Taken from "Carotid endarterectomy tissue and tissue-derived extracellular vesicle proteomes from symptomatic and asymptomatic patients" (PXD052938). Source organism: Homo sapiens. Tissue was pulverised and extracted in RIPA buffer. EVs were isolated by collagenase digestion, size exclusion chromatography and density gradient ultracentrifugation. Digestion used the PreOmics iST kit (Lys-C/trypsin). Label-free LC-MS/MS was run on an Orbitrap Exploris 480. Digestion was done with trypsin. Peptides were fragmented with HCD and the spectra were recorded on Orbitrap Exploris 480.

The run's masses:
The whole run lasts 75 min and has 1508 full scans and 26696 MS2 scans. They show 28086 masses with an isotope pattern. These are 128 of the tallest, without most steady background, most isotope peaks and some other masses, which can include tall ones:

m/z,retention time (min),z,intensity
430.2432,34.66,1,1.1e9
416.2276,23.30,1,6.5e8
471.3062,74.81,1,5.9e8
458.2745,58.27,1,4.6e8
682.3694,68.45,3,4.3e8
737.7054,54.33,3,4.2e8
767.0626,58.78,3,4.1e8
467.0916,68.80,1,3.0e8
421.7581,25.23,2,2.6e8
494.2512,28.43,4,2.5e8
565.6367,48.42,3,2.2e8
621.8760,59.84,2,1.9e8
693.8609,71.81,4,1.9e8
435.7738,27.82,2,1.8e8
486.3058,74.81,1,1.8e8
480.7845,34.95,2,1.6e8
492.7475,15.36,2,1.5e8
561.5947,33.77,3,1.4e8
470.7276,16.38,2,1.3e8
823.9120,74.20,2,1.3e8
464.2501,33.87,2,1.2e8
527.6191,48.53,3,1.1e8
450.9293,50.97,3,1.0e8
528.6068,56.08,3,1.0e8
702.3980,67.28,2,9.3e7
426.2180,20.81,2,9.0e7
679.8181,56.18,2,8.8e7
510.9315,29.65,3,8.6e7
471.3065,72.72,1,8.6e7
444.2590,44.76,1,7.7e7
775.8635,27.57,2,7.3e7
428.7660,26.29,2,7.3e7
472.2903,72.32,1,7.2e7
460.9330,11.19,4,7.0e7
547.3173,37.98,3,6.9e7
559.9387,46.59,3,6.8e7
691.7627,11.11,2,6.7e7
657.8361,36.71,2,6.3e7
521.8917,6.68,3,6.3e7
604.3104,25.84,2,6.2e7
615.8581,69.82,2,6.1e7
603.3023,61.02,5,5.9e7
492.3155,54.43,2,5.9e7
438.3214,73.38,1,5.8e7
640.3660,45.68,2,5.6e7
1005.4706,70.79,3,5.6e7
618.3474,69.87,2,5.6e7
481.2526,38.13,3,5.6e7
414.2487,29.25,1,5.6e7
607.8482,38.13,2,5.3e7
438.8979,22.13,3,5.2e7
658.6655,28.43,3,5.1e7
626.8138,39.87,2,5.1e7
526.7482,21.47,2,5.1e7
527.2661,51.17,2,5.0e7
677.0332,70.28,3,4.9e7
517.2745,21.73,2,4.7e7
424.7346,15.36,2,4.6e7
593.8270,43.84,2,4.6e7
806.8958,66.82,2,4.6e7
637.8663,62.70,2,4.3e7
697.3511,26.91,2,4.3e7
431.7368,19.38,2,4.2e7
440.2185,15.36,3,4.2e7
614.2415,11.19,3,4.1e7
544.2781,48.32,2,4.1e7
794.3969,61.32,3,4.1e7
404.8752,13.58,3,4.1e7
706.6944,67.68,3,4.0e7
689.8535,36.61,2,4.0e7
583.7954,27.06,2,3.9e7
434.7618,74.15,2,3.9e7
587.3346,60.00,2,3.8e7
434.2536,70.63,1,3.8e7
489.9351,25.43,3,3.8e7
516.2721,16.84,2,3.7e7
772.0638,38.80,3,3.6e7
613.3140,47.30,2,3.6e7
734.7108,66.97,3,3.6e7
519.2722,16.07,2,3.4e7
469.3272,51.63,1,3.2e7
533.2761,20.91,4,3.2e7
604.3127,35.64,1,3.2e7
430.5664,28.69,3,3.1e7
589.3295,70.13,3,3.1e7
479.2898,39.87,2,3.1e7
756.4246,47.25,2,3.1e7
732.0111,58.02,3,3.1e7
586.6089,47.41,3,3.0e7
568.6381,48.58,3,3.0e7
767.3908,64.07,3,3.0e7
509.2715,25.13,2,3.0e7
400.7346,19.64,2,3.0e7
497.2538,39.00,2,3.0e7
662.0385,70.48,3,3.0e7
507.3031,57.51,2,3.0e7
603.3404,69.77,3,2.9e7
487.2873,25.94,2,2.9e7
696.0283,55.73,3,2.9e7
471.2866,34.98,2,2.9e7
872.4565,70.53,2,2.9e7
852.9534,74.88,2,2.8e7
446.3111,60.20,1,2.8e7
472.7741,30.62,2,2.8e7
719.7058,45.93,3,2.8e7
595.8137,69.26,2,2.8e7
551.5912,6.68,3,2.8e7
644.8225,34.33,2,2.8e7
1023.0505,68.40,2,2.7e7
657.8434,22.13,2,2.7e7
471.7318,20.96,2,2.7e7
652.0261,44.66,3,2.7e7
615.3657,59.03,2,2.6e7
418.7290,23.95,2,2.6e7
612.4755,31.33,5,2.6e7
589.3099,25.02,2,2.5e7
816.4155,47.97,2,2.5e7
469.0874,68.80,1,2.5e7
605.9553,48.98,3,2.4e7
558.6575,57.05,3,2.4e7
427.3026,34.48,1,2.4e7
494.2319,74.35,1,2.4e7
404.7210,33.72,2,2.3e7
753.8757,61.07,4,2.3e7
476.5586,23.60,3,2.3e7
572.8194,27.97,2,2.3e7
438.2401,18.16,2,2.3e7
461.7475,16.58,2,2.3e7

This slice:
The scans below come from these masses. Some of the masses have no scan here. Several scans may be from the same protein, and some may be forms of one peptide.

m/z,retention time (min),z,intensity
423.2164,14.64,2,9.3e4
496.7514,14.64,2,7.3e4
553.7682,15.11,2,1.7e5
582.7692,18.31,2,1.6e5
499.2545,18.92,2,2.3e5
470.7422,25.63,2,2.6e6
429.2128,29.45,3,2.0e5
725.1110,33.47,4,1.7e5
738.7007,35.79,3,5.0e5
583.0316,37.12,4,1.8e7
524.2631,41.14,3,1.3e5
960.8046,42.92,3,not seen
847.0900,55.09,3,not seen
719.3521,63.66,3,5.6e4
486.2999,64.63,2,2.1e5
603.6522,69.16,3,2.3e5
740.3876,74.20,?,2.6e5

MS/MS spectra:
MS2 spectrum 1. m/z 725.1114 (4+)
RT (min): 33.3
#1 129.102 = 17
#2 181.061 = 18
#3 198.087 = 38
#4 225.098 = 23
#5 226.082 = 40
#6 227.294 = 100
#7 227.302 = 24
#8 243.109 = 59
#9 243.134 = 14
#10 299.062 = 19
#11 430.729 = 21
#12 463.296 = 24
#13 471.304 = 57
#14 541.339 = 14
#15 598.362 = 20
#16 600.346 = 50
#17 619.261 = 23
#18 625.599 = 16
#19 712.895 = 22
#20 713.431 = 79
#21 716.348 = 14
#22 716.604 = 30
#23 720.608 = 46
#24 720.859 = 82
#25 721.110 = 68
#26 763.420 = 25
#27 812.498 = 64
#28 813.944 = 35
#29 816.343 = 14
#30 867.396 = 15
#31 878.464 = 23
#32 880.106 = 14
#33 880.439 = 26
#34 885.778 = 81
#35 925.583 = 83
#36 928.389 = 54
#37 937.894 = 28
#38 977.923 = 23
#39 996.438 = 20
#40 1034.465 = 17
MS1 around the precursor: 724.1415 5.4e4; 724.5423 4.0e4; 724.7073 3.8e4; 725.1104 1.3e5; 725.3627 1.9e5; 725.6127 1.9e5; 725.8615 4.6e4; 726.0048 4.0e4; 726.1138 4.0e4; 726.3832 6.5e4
Top candidate: QNPSTREAEEETTNDNGVLVLEPARK, 90%
Protein: Cell surface glycoprotein MUC18 (MCAM, P43121)
Labelled peaks:
#1 129.102 = 17 y1-H2O
#2 181.061 = 18 n/a
#3 198.087 = 38 n/a
#4 225.098 = 23 b2-H2O
#5 226.082 = 40 b2-NH3
#6 227.294 = 100 n/a
#7 227.302 = 24 n/a
#8 243.109 = 59 b2
#9 243.134 = 14 int. LE
#10 299.062 = 19 n/a
#11 430.729 = 21 n/a
#12 463.296 = 24 y8²⁺
#13 471.304 = 57 y4
#14 541.339 = 14 y10²⁺
#15 598.362 = 20 y11²⁺
#16 600.346 = 50 y5
#17 619.261 = 23 n/a
#18 625.599 = 16 n/a
#19 712.895 = 22 y13²⁺
#20 713.431 = 79 y6
#21 716.348 = 14 n/a
#22 716.604 = 30 n/a
#23 720.608 = 46 p-H2O⁴⁺
#24 720.859 = 82 p-NH3⁴⁺
#25 721.110 = 68 p-NH3⁴⁺ isotope
#26 763.420 = 25 y14²⁺
#27 812.498 = 64 y7
#28 813.944 = 35 y15²⁺
#29 816.343 = 14 n/a
#30 867.396 = 15 b8-NH3
#31 878.464 = 23 y16²⁺
#32 880.106 = 14 n/a
#33 880.439 = 26 n/a
#34 885.778 = 81 y24³⁺
#35 925.583 = 83 y8
#36 928.389 = 54 b17-H2O²⁺
#37 937.894 = 28 n/a
#38 977.923 = 23 b18-H2O²⁺
#39 996.438 = 20 b9-NH3
#40 1034.465 = 17 b19-H2O²⁺

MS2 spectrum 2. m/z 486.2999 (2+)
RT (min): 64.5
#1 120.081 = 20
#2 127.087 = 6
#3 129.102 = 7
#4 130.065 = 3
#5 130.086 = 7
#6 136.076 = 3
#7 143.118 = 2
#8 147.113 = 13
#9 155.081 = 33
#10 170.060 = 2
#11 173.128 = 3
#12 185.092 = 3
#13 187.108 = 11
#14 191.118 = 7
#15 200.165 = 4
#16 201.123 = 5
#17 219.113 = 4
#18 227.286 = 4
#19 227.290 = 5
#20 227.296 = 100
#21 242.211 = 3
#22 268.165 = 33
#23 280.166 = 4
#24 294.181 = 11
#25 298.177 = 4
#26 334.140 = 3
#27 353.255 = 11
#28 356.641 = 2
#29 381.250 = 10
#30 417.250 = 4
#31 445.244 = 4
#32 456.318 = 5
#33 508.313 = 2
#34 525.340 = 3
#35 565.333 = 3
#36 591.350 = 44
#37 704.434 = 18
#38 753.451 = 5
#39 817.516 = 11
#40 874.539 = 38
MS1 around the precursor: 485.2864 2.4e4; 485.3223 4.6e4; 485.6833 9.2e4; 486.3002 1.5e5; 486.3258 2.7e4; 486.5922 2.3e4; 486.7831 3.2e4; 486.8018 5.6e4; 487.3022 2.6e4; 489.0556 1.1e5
Top candidate: PGLLPSLFK, 99%
Protein: Protein Z-dependent protease inhibitor (SERPINA10, Q9UK55)
Labelled peaks:
#1 120.081 = 20 imm(F)
#2 127.087 = 6 a2
#3 129.102 = 7 y1-H2O
#4 130.065 = 3 n/a
#5 130.086 = 7 y1-NH3
#6 136.076 = 3 n/a
#7 143.118 = 2 n/a
#8 147.113 = 13 y1
#9 155.081 = 33 b2
#10 170.060 = 2 n/a
#11 173.128 = 3 int. SL-CO
#12 185.092 = 3 int. PS
#13 187.108 = 11 n/a
#14 191.118 = 7 n/a
#15 200.165 = 4 n/a
#16 201.123 = 5 int. SL
#17 219.113 = 4 n/a
#18 227.286 = 4 n/a
#19 227.290 = 5 n/a
#20 227.296 = 100 n/a
#21 242.211 = 3 n/a
#22 268.165 = 33 b3
#23 280.166 = 4 int. LPS-H2O
#24 294.181 = 11 y2
#25 298.177 = 4 int. LPS
#26 334.140 = 3 n/a
#27 353.255 = 11 a4
#28 356.641 = 2 n/a
#29 381.250 = 10 b4
#30 417.250 = 4 n/a
#31 445.244 = 4 int. PSLF
#32 456.318 = 5 n/a
#33 508.313 = 2 n/a
#34 525.340 = 3 n/a
#35 565.333 = 3 b6
#36 591.350 = 44 y5
#37 704.434 = 18 y6
#38 753.451 = 5 n/a
#39 817.516 = 11 y7
#40 874.539 = 38 y8

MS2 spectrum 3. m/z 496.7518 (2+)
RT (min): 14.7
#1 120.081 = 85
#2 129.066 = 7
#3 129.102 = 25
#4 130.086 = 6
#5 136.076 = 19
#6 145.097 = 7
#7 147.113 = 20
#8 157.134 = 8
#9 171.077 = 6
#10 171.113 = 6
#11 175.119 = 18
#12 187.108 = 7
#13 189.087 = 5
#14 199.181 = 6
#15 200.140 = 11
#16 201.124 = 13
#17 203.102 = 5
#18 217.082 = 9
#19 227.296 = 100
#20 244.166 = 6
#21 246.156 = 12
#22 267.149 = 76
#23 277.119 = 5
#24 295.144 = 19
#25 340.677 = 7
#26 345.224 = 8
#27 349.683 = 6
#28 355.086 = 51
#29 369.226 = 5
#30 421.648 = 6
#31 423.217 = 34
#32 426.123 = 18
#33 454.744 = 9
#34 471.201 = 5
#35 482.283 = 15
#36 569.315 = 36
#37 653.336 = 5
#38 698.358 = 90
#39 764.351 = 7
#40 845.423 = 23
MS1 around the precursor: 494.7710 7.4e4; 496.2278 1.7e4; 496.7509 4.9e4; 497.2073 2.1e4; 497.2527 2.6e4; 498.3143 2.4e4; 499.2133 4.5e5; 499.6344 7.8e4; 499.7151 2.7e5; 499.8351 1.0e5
Top candidate: FFESHVAR, 99%
Protein: Stromal cell-derived factor 1 (CXCL12, P48061)
Labelled peaks:
#1 120.081 = 85 imm(F)
#2 129.066 = 7 n/a
#3 129.102 = 25 n/a
#4 130.086 = 6 n/a
#5 136.076 = 19 n/a
#6 145.097 = 7 n/a
#7 147.113 = 20 n/a
#8 157.134 = 8 n/a
#9 171.077 = 6 n/a
#10 171.113 = 6 int. VA
#11 175.119 = 18 y1
#12 187.108 = 7 n/a
#13 189.087 = 5 int. ES-CO
#14 199.181 = 6 n/a
#15 200.140 = 11 n/a
#16 201.124 = 13 n/a
#17 203.102 = 5 n/a
#18 217.082 = 9 int. ES
#19 227.296 = 100 n/a
#20 244.166 = 6 n/a
#21 246.156 = 12 y2
#22 267.149 = 76 a2
#23 277.119 = 5 int. FE
#24 295.144 = 19 b2
#25 340.677 = 7 y6-H2O²⁺
#26 345.224 = 8 y3
#27 349.683 = 6 y6²⁺
#28 355.086 = 51 n/a
#29 369.226 = 5 n/a
#30 421.648 = 6 n/a
#31 423.217 = 34 y7²⁺
#32 426.123 = 18 n/a
#33 454.744 = 9 n/a
#34 471.201 = 5 n/a
#35 482.283 = 15 y4
#36 569.315 = 36 y5
#37 653.336 = 5 n/a
#38 698.358 = 90 y6
#39 764.351 = 7 n/a
#40 845.423 = 23 y7

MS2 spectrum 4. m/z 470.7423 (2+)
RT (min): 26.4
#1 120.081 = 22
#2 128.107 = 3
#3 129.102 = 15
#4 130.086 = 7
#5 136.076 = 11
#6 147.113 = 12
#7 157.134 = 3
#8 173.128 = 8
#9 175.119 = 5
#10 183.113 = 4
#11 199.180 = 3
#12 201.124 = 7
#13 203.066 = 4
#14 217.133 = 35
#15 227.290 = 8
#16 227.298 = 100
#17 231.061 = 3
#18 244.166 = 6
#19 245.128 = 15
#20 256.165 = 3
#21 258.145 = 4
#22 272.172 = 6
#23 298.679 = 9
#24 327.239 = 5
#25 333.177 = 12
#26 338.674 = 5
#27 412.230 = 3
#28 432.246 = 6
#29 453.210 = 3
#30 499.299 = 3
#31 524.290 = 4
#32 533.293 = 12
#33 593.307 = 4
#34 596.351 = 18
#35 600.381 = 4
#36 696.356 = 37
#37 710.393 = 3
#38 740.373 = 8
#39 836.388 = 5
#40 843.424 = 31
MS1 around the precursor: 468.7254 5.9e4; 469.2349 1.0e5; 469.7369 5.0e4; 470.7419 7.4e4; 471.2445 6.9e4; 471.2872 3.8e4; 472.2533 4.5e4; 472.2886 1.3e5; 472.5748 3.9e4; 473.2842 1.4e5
Top candidate: PFYTVGEK, 99%
Protein: Complement component C7 (C7, P10643)
Labelled peaks:
#1 120.081 = 22 imm(F)
#2 128.107 = 3 n/a
#3 129.102 = 15 y1-H2O
#4 130.086 = 7 y1-NH3
#5 136.076 = 11 imm(Y)
#6 147.113 = 12 y1
#7 157.134 = 3 n/a
#8 173.128 = 8 int. TV-CO
#9 175.119 = 5 n/a
#10 183.113 = 4 int. TV-H2O
#11 199.180 = 3 n/a
#12 201.124 = 7 int. TV
#13 203.066 = 4 n/a
#14 217.133 = 35 a2
#15 227.290 = 8 n/a
#16 227.298 = 100 n/a
#17 231.061 = 3 n/a
#18 244.166 = 6 n/a
#19 245.128 = 15 b2
#20 256.165 = 3 n/a
#21 258.145 = 4 y2-H2O
#22 272.172 = 6 n/a
#23 298.679 = 9 n/a
#24 327.239 = 5 n/a
#25 333.177 = 12 y3
#26 338.674 = 5 n/a
#27 412.230 = 3 n/a
#28 432.246 = 6 y4
#29 453.210 = 3 n/a
#30 499.299 = 3 n/a
#31 524.290 = 4 n/a
#32 533.293 = 12 y5
#33 593.307 = 4 n/a
#34 596.351 = 18 n/a
#35 600.381 = 4 n/a
#36 696.356 = 37 y6
#37 710.393 = 3 n/a
#38 740.373 = 8 n/a
#39 836.388 = 5 n/a
#40 843.424 = 31 y7

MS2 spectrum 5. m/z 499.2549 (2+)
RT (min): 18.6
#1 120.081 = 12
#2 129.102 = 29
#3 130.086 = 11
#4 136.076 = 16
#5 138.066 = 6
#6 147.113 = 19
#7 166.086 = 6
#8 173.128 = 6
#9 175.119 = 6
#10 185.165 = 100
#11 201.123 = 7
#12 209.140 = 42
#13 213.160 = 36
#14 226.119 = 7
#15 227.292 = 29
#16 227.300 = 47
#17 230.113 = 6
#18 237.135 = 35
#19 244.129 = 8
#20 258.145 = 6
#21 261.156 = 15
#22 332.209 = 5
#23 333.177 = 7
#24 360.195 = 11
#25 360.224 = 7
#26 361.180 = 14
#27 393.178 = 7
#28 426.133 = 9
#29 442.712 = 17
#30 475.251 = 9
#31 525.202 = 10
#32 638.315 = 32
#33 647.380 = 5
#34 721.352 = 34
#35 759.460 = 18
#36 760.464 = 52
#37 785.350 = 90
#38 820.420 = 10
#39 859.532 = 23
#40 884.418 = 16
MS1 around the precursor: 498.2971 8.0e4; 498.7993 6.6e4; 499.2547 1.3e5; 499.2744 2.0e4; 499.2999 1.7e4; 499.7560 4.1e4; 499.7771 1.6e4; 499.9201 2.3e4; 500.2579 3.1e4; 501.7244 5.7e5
Top candidate: LVM[+15.9949]EFQSK, 95%
Protein: Bridge-like lipid transfer protein family member 3A (BLTP3A, Q6BDS2)
Labelled peaks:
#1 120.081 = 12 imm(F)
#2 129.102 = 29 y1-H2O
#3 130.086 = 11 y1-NH3
#4 136.076 = 16 n/a
#5 138.066 = 6 n/a
#6 147.113 = 19 y1
#7 166.086 = 6 n/a
#8 173.128 = 6 n/a
#9 175.119 = 6 n/a
#10 185.165 = 100 a2
#11 201.123 = 7 n/a
#12 209.140 = 42 n/a
#13 213.160 = 36 b2
#14 226.119 = 7 n/a
#15 227.292 = 29 n/a
#16 227.300 = 47 n/a
#17 230.113 = 6 n/a
#18 237.135 = 35 n/a
#19 244.129 = 8 n/a
#20 258.145 = 6 n/a
#21 261.156 = 15 n/a
#22 332.209 = 5 n/a
#23 333.177 = 7 n/a
#24 360.195 = 11 b3
#25 360.224 = 7 n/a
#26 361.180 = 14 y6-CH4SO²⁺
#27 393.178 = 7 y6²⁺
#28 426.133 = 9 n/a
#29 442.712 = 17 y7²⁺
#30 475.251 = 9 n/a
#31 525.202 = 10 n/a
#32 638.315 = 32 y5
#33 647.380 = 5 n/a
#34 721.352 = 34 y6-CH4SO
#35 759.460 = 18 n/a
#36 760.464 = 52 n/a
#37 785.350 = 90 y6
#38 820.420 = 10 y7-CH4SO
#39 859.532 = 23 n/a
#40 884.418 = 16 y7

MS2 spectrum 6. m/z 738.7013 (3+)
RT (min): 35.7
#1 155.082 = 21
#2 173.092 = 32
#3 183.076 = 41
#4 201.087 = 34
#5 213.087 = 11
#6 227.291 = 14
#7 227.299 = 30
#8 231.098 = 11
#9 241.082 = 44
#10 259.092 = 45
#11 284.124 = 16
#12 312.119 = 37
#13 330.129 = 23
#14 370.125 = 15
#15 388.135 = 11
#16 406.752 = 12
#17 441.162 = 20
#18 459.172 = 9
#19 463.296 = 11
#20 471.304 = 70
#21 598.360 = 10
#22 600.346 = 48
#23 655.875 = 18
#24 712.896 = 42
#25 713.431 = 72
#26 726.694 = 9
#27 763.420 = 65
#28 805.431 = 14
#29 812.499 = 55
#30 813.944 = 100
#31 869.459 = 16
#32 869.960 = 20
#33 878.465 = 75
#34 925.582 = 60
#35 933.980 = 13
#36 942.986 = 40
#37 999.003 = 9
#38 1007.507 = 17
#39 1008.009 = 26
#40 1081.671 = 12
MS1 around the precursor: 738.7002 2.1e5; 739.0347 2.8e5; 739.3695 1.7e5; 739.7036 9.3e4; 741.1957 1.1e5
Compared with scan 1, this peptide measures about 683.33 Da lighter. Recurring here: scan 1's y7, y8, y8²⁺, y11²⁺, y13²⁺, y14²⁺, y15²⁺ and y16²⁺.
Top candidate: EAEEETTNDNGVLVLEPARK, 99%
Protein: Cell surface glycoprotein MUC18 (MCAM, P43121)
Labelled peaks:
#1 155.082 = 21 n/a
#2 173.092 = 32 a2
#3 183.076 = 41 b2-H2O
#4 201.087 = 34 b2
#5 213.087 = 11 int. ET-H2O
#6 227.291 = 14 n/a
#7 227.299 = 30 n/a
#8 231.098 = 11 int. ET
#9 241.082 = 44 int. EE-H2O
#10 259.092 = 45 int. EE
#11 284.124 = 16 n/a
#12 312.119 = 37 b3-H2O
#13 330.129 = 23 b3
#14 370.125 = 15 int. EEE-H2O
#15 388.135 = 11 int. EEE
#16 406.752 = 12 y7²⁺
#17 441.162 = 20 b4-H2O
#18 459.172 = 9 b4
#19 463.296 = 11 y8²⁺
#20 471.304 = 70 y4
#21 598.360 = 10 y11²⁺
#22 600.346 = 48 y5
#23 655.875 = 18 y12²⁺
#24 712.896 = 42 y13²⁺
#25 713.431 = 72 y6
#26 726.694 = 9 n/a
#27 763.420 = 65 y14²⁺
#28 805.431 = 14 y15-NH3²⁺
#29 812.499 = 55 y7
#30 813.944 = 100 y15²⁺
#31 869.459 = 16 y16-H2O²⁺
#32 869.960 = 20 y16-H2O²⁺ isotope
#33 878.465 = 75 y16²⁺
#34 925.582 = 60 y8
#35 933.980 = 13 y17-H2O²⁺
#36 942.986 = 40 y17²⁺
#37 999.003 = 9 y18-NH3²⁺
#38 1007.507 = 17 y18²⁺
#39 1008.009 = 26 y18²⁺ isotope
#40 1081.671 = 12 y10

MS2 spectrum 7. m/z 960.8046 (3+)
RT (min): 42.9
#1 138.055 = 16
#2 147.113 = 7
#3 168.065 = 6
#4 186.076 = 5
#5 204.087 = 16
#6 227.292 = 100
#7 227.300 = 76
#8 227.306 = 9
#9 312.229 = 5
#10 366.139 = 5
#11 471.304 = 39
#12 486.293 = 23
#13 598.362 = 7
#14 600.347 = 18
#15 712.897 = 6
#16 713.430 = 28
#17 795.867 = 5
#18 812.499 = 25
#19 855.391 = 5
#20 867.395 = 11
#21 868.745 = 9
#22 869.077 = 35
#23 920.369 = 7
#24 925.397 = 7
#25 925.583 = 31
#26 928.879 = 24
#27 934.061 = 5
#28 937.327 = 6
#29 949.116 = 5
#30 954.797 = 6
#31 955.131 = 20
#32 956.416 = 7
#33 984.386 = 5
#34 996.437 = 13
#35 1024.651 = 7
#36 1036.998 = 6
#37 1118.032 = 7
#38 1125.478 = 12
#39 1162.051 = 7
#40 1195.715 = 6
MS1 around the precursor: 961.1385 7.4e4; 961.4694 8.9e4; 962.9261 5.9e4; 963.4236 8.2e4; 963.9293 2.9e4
Compared with scan 1, the neutral mass is about 17.02 Da lighter. Shared peaks include scan 1's y4, y5, y6, y7, y8, y11²⁺ and y13²⁺.
Top candidate: [-17.0265]-QNPSTREAEEETTNDNGVLVLEPARK, 90%
Protein: Cell surface glycoprotein MUC18 (MCAM, P43121)
Labelled peaks:
#1 138.055 = 16 n/a
#2 147.113 = 7 y1
#3 168.065 = 6 n/a
#4 186.076 = 5 n/a
#5 204.087 = 16 n/a
#6 227.292 = 100 n/a
#7 227.300 = 76 n/a
#8 227.306 = 9 n/a
#9 312.229 = 5 int. VLV
#10 366.139 = 5 n/a
#11 471.304 = 39 y4
#12 486.293 = 23 n/a
#13 598.362 = 7 y11²⁺
#14 600.347 = 18 y5
#15 712.897 = 6 y13²⁺
#16 713.430 = 28 y6
#17 795.867 = 5 n/a
#18 812.499 = 25 y7
#19 855.391 = 5 n/a
#20 867.395 = 11 b8
#21 868.745 = 9 n/a
#22 869.077 = 35 n/a
#23 920.369 = 7 b17-NH3²⁺
#24 925.397 = 7 n/a
#25 925.583 = 31 y8
#26 928.879 = 24 b17²⁺
#27 934.061 = 5 n/a
#28 937.327 = 6 n/a
#29 949.116 = 5 n/a
#30 954.797 = 6 p-H2O³⁺
#31 955.131 = 20 p-NH3³⁺
#32 956.416 = 7 n/a
#33 984.386 = 5 n/a
#34 996.437 = 13 b9
#35 1024.651 = 7 y9
#36 1036.998 = 6 n/a
#37 1118.032 = 7 n/a
#38 1125.478 = 12 b10
#39 1162.051 = 7 n/a
#40 1195.715 = 6 y11

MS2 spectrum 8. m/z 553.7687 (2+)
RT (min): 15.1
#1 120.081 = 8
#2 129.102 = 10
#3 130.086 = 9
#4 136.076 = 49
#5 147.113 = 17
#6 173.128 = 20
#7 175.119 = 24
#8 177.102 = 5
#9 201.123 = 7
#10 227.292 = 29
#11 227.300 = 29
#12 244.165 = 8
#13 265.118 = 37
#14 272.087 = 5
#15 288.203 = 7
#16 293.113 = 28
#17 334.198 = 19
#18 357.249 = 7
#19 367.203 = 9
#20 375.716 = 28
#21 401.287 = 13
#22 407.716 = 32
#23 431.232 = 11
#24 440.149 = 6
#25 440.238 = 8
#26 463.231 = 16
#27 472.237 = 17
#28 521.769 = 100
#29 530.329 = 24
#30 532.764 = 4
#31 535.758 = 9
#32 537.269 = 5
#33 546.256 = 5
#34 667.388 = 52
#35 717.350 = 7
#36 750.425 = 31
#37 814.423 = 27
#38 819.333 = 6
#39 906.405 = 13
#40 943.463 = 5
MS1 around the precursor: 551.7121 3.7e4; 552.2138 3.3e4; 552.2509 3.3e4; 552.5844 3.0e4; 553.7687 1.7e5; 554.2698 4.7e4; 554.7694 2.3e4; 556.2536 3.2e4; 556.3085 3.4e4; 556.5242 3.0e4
Top candidate: YEM[+15.9949]HELLR, 99%
Protein: Protein Z-dependent protease inhibitor (SERPINA10, Q9UK55)
Labelled peaks:
#1 120.081 = 8 n/a
#2 129.102 = 10 n/a
#3 130.086 = 9 n/a
#4 136.076 = 49 imm(Y)
#5 147.113 = 17 n/a
#6 173.128 = 20 n/a
#7 175.119 = 24 y1
#8 177.102 = 5 n/a
#9 201.123 = 7 n/a
#10 227.292 = 29 n/a
#11 227.300 = 29 n/a
#12 244.165 = 8 n/a
#13 265.118 = 37 a2
#14 272.087 = 5 n/a
#15 288.203 = 7 y2
#16 293.113 = 28 b2
#17 334.198 = 19 y5²⁺
#18 357.249 = 7 n/a
#19 367.203 = 9 n/a
#20 375.716 = 28 y6-CH4SO²⁺
#21 401.287 = 13 y3
#22 407.716 = 32 y6²⁺
#23 431.232 = 11 n/a
#24 440.149 = 6 b3
#25 440.238 = 8 y7-CH4SO²⁺
#26 463.231 = 16 y7-H2O²⁺
#27 472.237 = 17 y7²⁺
#28 521.769 = 100 p-CH4SO²⁺
#29 530.329 = 24 y4
#30 532.764 = 4 n/a
#31 535.758 = 9 n/a
#32 537.269 = 5 n/a
#33 546.256 = 5 n/a
#34 667.388 = 52 y5
#35 717.350 = 7 n/a
#36 750.425 = 31 y6-CH4SO
#37 814.423 = 27 y6
#38 819.333 = 6 b6
#39 906.405 = 13 n/a
#40 943.463 = 5 y7

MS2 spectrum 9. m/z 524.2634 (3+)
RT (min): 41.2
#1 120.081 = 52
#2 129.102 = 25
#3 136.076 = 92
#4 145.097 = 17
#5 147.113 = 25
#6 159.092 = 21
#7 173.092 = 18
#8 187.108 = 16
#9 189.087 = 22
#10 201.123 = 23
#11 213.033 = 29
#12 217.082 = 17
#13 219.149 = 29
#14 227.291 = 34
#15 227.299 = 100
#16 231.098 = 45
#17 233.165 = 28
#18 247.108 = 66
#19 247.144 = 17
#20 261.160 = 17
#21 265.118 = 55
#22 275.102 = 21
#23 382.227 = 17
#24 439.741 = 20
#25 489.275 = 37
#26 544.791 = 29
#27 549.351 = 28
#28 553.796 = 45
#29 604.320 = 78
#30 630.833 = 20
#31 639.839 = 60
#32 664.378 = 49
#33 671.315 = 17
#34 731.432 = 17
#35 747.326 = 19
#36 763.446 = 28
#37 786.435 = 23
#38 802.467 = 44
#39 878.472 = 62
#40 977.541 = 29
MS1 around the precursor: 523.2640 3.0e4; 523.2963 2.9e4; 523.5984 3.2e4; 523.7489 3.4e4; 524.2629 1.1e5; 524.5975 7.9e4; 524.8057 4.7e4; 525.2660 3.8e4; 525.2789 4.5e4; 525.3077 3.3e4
Top candidate: EYATEVDVDFVRK, 99%
Protein: AP-2 complex subunit beta (AP2B1, P63010) (or a close relative)
Labelled peaks:
#1 120.081 = 52 imm(F)
#2 129.102 = 25 y1-H2O
#3 136.076 = 92 imm(Y)
#4 145.097 = 17 int. AT-CO
#5 147.113 = 25 y1
#6 159.092 = 21 n/a
#7 173.092 = 18 int. AT
#8 187.108 = 16 n/a
#9 189.087 = 22 n/a
#10 201.123 = 23 n/a
#11 213.033 = 29 n/a
#12 217.082 = 17 n/a
#13 219.149 = 29 int. FV-CO
#14 227.291 = 34 n/a
#15 227.299 = 100 n/a
#16 231.098 = 45 int. TE
#17 233.165 = 28 n/a
#18 247.108 = 66 n/a
#19 247.144 = 17 int. FV
#20 261.160 = 17 n/a
#21 265.118 = 55 a2
#22 275.102 = 21 b2-H2O
#23 382.227 = 17 y6²⁺
#24 439.741 = 20 y7²⁺
#25 489.275 = 37 y8²⁺
#26 544.791 = 29 y9-H2O²⁺
#27 549.351 = 28 y4
#28 553.796 = 45 y9²⁺
#29 604.320 = 78 y10²⁺
#30 630.833 = 20 y11-H2O²⁺
#31 639.839 = 60 y11²⁺
#32 664.378 = 49 y5
#33 671.315 = 17 n/a
#34 731.432 = 17 n/a
#35 747.326 = 19 n/a
#36 763.446 = 28 y6
#37 786.435 = 23 n/a
#38 802.467 = 44 n/a
#39 878.472 = 62 y7
#40 977.541 = 29 y8

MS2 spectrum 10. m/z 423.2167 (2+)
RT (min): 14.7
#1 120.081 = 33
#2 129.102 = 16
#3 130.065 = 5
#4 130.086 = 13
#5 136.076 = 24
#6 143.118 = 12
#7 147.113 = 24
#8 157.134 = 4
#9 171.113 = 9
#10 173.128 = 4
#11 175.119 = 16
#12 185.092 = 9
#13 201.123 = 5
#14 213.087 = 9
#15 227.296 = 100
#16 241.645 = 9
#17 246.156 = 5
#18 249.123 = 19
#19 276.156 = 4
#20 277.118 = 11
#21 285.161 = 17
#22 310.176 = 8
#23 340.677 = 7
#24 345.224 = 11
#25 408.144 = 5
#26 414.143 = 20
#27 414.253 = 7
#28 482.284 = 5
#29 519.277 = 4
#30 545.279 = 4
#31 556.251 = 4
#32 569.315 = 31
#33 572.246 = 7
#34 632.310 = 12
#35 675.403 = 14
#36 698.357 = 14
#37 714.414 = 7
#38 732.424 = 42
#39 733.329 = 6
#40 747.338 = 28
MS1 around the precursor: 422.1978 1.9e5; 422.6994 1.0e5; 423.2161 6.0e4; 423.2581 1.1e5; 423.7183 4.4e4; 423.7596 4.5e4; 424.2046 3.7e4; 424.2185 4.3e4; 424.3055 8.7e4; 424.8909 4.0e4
Against scan 3, this peptide measures about 147.07 Da lighter. The two peak together, so the shorter may have broken off the longer in the ion source. The peaks in common include that scan's y1, y2, y3, y4, y5 and y6.
Top candidate: FESHVAR, 99%
Protein: Stromal cell-derived factor 1 (CXCL12, P48061)
Labelled peaks:
#1 120.081 = 33 imm(F)
#2 129.102 = 16 n/a
#3 130.065 = 5 n/a
#4 130.086 = 13 n/a
#5 136.076 = 24 n/a
#6 143.118 = 12 n/a
#7 147.113 = 24 n/a
#8 157.134 = 4 n/a
#9 171.113 = 9 n/a
#10 173.128 = 4 n/a
#11 175.119 = 16 y1
#12 185.092 = 9 n/a
#13 201.123 = 5 n/a
#14 213.087 = 9 n/a
#15 227.296 = 100 n/a
#16 241.645 = 9 y4²⁺
#17 246.156 = 5 y2
#18 249.123 = 19 a2
#19 276.156 = 4 y5-H2O²⁺
#20 277.118 = 11 b2
#21 285.161 = 17 y5²⁺
#22 310.176 = 8 n/a
#23 340.677 = 7 y6-H2O²⁺
#24 345.224 = 11 y3
#25 408.144 = 5 n/a
#26 414.143 = 20 n/a
#27 414.253 = 7 n/a
#28 482.284 = 5 y4
#29 519.277 = 4 n/a
#30 545.279 = 4 n/a
#31 556.251 = 4 n/a
#32 569.315 = 31 y5
#33 572.246 = 7 n/a
#34 632.310 = 12 n/a
#35 675.403 = 14 n/a
#36 698.357 = 14 y6
#37 714.414 = 7 n/a
#38 732.424 = 42 n/a
#39 733.329 = 6 n/a
#40 747.338 = 28 n/a

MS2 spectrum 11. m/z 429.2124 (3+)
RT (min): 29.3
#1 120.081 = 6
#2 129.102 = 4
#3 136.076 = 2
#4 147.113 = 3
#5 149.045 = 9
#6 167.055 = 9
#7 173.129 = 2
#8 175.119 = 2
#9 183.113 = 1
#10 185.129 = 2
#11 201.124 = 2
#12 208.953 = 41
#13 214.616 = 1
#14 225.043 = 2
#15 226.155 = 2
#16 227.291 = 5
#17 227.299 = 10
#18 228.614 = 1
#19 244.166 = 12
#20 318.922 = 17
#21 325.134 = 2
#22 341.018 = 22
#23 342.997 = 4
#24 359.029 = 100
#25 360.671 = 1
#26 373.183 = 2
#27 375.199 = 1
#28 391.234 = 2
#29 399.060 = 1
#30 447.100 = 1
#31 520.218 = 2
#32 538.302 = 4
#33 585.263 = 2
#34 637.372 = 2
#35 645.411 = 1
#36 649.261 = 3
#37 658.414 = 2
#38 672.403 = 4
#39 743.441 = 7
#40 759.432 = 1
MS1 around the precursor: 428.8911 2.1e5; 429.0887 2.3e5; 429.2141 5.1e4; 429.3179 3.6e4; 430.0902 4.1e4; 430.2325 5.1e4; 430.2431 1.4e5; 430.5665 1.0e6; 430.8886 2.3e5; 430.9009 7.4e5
Top candidate: TRN[+0.9840]M[+15.9949]EVFFPK, 90%
Protein: Protein Z-dependent protease inhibitor (SERPINA10, Q9UK55)
Labelled peaks:
#1 120.081 = 6 imm(F)
#2 129.102 = 4 y1-H2O
#3 136.076 = 2 n/a
#4 147.113 = 3 y1
#5 149.045 = 9 n/a
#6 167.055 = 9 n/a
#7 173.129 = 2 n/a
#8 175.119 = 2 n/a
#9 183.113 = 1 n/a
#10 185.129 = 2 n/a
#11 201.124 = 2 n/a
#12 208.953 = 41 n/a
#13 214.616 = 1 n/a
#14 225.043 = 2 n/a
#15 226.155 = 2 y2-H2O
#16 227.291 = 5 n/a
#17 227.299 = 10 n/a
#18 228.614 = 1 n/a
#19 244.166 = 12 y2
#20 318.922 = 17 n/a
#21 325.134 = 2 b5²⁺
#22 341.018 = 22 n/a
#23 342.997 = 4 n/a
#24 359.029 = 100 n/a
#25 360.671 = 1 n/a
#26 373.183 = 2 b3
#27 375.199 = 1 y6-NH3²⁺
#28 391.234 = 2 y3
#29 399.060 = 1 n/a
#30 447.100 = 1 n/a
#31 520.218 = 2 b4
#32 538.302 = 4 y4
#33 585.263 = 2 b5-CH4SO
#34 637.372 = 2 y5
#35 645.411 = 1 n/a
#36 649.261 = 3 b5
#37 658.414 = 2 n/a
#38 672.403 = 4 n/a
#39 743.441 = 7 n/a
#40 759.432 = 1 n/a

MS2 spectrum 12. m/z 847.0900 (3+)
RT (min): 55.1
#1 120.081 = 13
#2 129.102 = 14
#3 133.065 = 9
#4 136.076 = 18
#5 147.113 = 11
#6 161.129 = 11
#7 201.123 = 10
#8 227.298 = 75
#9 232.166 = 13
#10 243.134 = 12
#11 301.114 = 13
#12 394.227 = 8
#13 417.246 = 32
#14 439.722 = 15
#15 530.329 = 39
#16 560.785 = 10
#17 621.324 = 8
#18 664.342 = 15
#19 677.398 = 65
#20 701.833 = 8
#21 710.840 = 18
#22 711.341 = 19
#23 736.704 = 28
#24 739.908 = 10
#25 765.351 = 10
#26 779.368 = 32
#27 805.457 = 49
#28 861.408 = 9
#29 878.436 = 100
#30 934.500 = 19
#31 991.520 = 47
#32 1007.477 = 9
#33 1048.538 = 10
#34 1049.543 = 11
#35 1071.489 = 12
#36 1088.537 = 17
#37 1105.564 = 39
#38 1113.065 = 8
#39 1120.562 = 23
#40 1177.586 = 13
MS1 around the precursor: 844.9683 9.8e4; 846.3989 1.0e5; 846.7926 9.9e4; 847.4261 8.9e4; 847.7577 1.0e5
Top candidate: no peptide assigned

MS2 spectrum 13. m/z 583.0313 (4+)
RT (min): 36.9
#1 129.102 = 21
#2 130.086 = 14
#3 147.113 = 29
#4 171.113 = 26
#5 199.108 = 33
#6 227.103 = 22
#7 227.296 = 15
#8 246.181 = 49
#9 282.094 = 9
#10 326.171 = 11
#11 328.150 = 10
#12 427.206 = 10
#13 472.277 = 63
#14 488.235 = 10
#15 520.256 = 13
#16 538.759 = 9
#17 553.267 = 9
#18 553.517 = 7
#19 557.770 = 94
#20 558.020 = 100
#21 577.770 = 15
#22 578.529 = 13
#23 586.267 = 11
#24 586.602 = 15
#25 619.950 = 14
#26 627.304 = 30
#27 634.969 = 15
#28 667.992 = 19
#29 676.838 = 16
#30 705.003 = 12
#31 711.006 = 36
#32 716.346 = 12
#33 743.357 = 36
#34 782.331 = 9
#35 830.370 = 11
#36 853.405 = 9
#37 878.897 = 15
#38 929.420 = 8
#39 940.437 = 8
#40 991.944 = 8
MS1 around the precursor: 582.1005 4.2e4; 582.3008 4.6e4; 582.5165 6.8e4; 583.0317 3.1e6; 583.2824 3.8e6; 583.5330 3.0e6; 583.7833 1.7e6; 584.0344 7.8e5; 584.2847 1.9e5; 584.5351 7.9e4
Top candidate: none found

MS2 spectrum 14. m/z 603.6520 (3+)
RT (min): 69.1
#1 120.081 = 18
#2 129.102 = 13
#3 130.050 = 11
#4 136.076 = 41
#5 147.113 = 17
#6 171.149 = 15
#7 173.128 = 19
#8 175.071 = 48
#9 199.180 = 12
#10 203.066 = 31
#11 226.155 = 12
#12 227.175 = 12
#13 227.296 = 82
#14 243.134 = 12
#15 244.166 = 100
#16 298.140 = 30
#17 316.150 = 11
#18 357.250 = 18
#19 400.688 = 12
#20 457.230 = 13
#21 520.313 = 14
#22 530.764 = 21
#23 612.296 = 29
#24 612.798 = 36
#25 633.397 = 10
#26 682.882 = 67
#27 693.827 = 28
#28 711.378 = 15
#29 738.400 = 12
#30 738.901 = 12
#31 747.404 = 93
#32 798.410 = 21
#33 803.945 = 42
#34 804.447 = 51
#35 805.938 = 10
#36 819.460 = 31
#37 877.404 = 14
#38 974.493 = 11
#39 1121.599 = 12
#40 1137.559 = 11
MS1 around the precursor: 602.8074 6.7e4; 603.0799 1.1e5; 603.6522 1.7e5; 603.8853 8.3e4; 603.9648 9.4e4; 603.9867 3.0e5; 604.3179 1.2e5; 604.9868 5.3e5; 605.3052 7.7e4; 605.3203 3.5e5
Top candidate: DSLEFREIGELYLPK, 99%
Protein: Alpha-1-antichymotrypsin (SERPINA3, P01011)
Labelled peaks:
#1 120.081 = 18 imm(F)
#2 129.102 = 13 y1-H2O
#3 130.050 = 11 n/a
#4 136.076 = 41 imm(Y)
#5 147.113 = 17 y1
#6 171.149 = 15 n/a
#7 173.128 = 19 n/a
#8 175.071 = 48 a2
#9 199.180 = 12 n/a
#10 203.066 = 31 b2
#11 226.155 = 12 y2-H2O
#12 227.175 = 12 n/a
#13 227.296 = 82 n/a
#14 243.134 = 12 int. LE
#15 244.166 = 100 y2
#16 298.140 = 30 b3-H2O
#17 316.150 = 11 b3
#18 357.250 = 18 y3
#19 400.688 = 12 n/a
#20 457.230 = 13 n/a
#21 520.313 = 14 y4
#22 530.764 = 21 n/a
#23 612.296 = 29 n/a
#24 612.798 = 36 n/a
#25 633.397 = 10 y5
#26 682.882 = 67 y11²⁺
#27 693.827 = 28 n/a
#28 711.378 = 15 n/a
#29 738.400 = 12 y12-H2O²⁺
#30 738.901 = 12 y12-H2O²⁺ isotope
#31 747.404 = 93 y12²⁺
#32 798.410 = 21 n/a
#33 803.945 = 42 y13²⁺
#34 804.447 = 51 y13²⁺ isotope
#35 805.938 = 10 n/a
#36 819.460 = 31 y7
#37 877.404 = 14 b7
#38 974.493 = 11 n/a
#39 1121.599 = 12 n/a
#40 1137.559 = 11 n/a

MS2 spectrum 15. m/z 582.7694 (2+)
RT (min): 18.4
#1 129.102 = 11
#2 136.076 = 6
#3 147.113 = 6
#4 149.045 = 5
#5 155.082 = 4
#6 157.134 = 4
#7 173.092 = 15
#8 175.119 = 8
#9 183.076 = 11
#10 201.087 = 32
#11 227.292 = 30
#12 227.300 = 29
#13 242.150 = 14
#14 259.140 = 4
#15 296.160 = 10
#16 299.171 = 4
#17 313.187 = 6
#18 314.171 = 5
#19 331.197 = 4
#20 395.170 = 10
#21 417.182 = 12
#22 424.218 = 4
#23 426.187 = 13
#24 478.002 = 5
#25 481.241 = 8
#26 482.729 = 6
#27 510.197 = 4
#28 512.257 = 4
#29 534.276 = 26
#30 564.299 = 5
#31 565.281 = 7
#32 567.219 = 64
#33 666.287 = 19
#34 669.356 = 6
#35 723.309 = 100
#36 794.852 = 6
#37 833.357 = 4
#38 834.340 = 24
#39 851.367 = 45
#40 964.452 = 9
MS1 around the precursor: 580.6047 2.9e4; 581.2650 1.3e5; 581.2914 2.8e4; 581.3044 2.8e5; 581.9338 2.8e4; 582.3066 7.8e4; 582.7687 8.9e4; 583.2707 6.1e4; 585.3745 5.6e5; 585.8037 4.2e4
Top candidate: EALQGVGDM[+31.9898]GR, 90%
Protein: Serum amyloid A-4 protein (SAA4, P35542)
Labelled peaks:
#1 129.102 = 11 n/a
#2 136.076 = 6 n/a
#3 147.113 = 6 n/a
#4 149.045 = 5 n/a
#5 155.082 = 4 n/a
#6 157.134 = 4 n/a
#7 173.092 = 15 a2
#8 175.119 = 8 y1
#9 183.076 = 11 b2-H2O
#10 201.087 = 32 b2
#11 227.292 = 30 n/a
#12 227.300 = 29 n/a
#13 242.150 = 14 int. LQ
#14 259.140 = 4 n/a
#15 296.160 = 10 b3-H2O
#16 299.171 = 4 int. LQG
#17 313.187 = 6 int. ALQ
#18 314.171 = 5 b3
#19 331.197 = 4 n/a
#20 395.170 = 10 y3
#21 417.182 = 12 y8-H2O²⁺
#22 424.218 = 4 b4-H2O
#23 426.187 = 13 y8²⁺
#24 478.002 = 5 n/a
#25 481.241 = 8 b5-H2O
#26 482.729 = 6 y9²⁺
#27 510.197 = 4 y4
#28 512.257 = 4 n/a
#29 534.276 = 26 n/a
#30 564.299 = 5 n/a
#31 565.281 = 7 n/a
#32 567.219 = 64 y5
#33 666.287 = 19 y6
#34 669.356 = 6 n/a
#35 723.309 = 100 y7
#36 794.852 = 6 n/a
#37 833.357 = 4 y8-H2O
#38 834.340 = 24 y8-NH3
#39 851.367 = 45 y8
#40 964.452 = 9 y9

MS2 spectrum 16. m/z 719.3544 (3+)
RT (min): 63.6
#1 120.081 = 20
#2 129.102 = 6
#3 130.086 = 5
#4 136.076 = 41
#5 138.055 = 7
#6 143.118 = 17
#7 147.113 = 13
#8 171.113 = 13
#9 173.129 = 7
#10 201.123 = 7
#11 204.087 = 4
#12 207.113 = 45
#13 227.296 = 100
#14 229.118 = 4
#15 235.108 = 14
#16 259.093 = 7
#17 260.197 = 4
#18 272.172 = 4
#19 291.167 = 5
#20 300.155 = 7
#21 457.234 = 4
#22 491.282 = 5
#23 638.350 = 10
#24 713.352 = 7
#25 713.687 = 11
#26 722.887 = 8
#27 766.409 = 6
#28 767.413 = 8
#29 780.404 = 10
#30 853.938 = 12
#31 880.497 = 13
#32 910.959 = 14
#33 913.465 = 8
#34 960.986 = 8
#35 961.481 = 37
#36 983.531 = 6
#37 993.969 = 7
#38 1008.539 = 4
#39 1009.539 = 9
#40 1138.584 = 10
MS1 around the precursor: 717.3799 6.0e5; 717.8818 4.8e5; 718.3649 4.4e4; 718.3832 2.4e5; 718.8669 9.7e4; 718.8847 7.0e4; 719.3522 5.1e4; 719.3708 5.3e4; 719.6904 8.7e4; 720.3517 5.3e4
Top candidate: AYTNFDAERDALN[+0.9840]IETAIK, 75%
Protein: Annexin A2 (ANXA2, P07355) (or a close relative), if the peptide is right
Labelled peaks:
#1 120.081 = 20 imm(F)
#2 129.102 = 6 y1-H2O
#3 130.086 = 5 y1-NH3
#4 136.076 = 41 imm(Y)
#5 138.055 = 7 n/a
#6 143.118 = 17 n/a
#7 147.113 = 13 y1
#8 171.113 = 13 n/a
#9 173.129 = 7 n/a
#10 201.123 = 7 int. LN[+0.9840]-CO
#11 204.087 = 4 n/a
#12 207.113 = 45 a2
#13 227.296 = 100 n/a
#14 229.118 = 4 int. LN[+0.9840]
#15 235.108 = 14 b2
#16 259.093 = 7 n/a
#17 260.197 = 4 y2
#18 272.172 = 4 n/a
#19 291.167 = 5 n/a
#20 300.155 = 7 int. DAL
#21 457.234 = 4 n/a
#22 491.282 = 5 n/a
#23 638.350 = 10 n/a
#24 713.352 = 7 p-H2O³⁺
#25 713.687 = 11 p-NH3³⁺
#26 722.887 = 8 y13²⁺
#27 766.409 = 6 n/a
#28 767.413 = 8 n/a
#29 780.404 = 10 y14²⁺
#30 853.938 = 12 y15²⁺
#31 880.497 = 13 n/a
#32 910.959 = 14 y16²⁺
#33 913.465 = 8 n/a
#34 960.986 = 8 n/a
#35 961.481 = 37 y17²⁺
#36 983.531 = 6 n/a
#37 993.969 = 7 n/a
#38 1008.539 = 4 n/a
#39 1009.539 = 9 n/a
#40 1138.584 = 10 n/a

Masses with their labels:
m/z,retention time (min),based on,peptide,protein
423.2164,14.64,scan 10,FESHVAR,CXCL12
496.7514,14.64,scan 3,FFESHVAR,CXCL12
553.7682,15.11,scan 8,YEM[+15.9949]HELLR,SERPINA10
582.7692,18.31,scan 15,EALQGVGDM[+31.9898]GR,SAA4
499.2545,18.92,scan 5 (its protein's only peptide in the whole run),LVM[+15.9949]EFQSK,BLTP3A (rests on one peptide)
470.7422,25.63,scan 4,PFYTVGEK,C7
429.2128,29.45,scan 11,TRN[+0.9840]M[+15.9949]EVFFPK,SERPINA10
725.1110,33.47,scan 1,QNPSTREAEEETTNDNGVLVLEPARK,MCAM
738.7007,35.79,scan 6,EAEEETTNDNGVLVLEPARK,MCAM
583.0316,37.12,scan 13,unknown,-
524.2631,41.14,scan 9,EYATEVDVDFVRK,AP2B1 (or a close relative)
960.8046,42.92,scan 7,[-17.0265]-QNPSTREAEEETTNDNGVLVLEPARK,MCAM
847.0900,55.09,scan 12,unknown,-
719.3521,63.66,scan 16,AYTNFDAERDALN[+0.9840]IETAIK (uncertain),"ANXA2 (or a close relative), if the peptide is right"
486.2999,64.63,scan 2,PGLLPSLFK,SERPINA10
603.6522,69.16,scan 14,DSLEFREIGELYLPK,SERPINA3
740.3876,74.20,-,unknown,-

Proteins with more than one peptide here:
- Scans 1, 6 and 7: 2 peptides of Cell surface glycoprotein MUC18 (MCAM, P43121). These scans cover residues 287-312 of its 646 residues.
- Scans 2, 8 and 11: 3 peptides of Protein Z-dependent protease inhibitor (SERPINA10, Q9UK55). These scans cover residues 138-146, 330-339 and 346-353 of its 444 residues.
- Scans 3 and 10: 2 peptides of Stromal cell-derived factor 1 (CXCL12, P48061). These scans cover residues 34-41 of its 93 residues.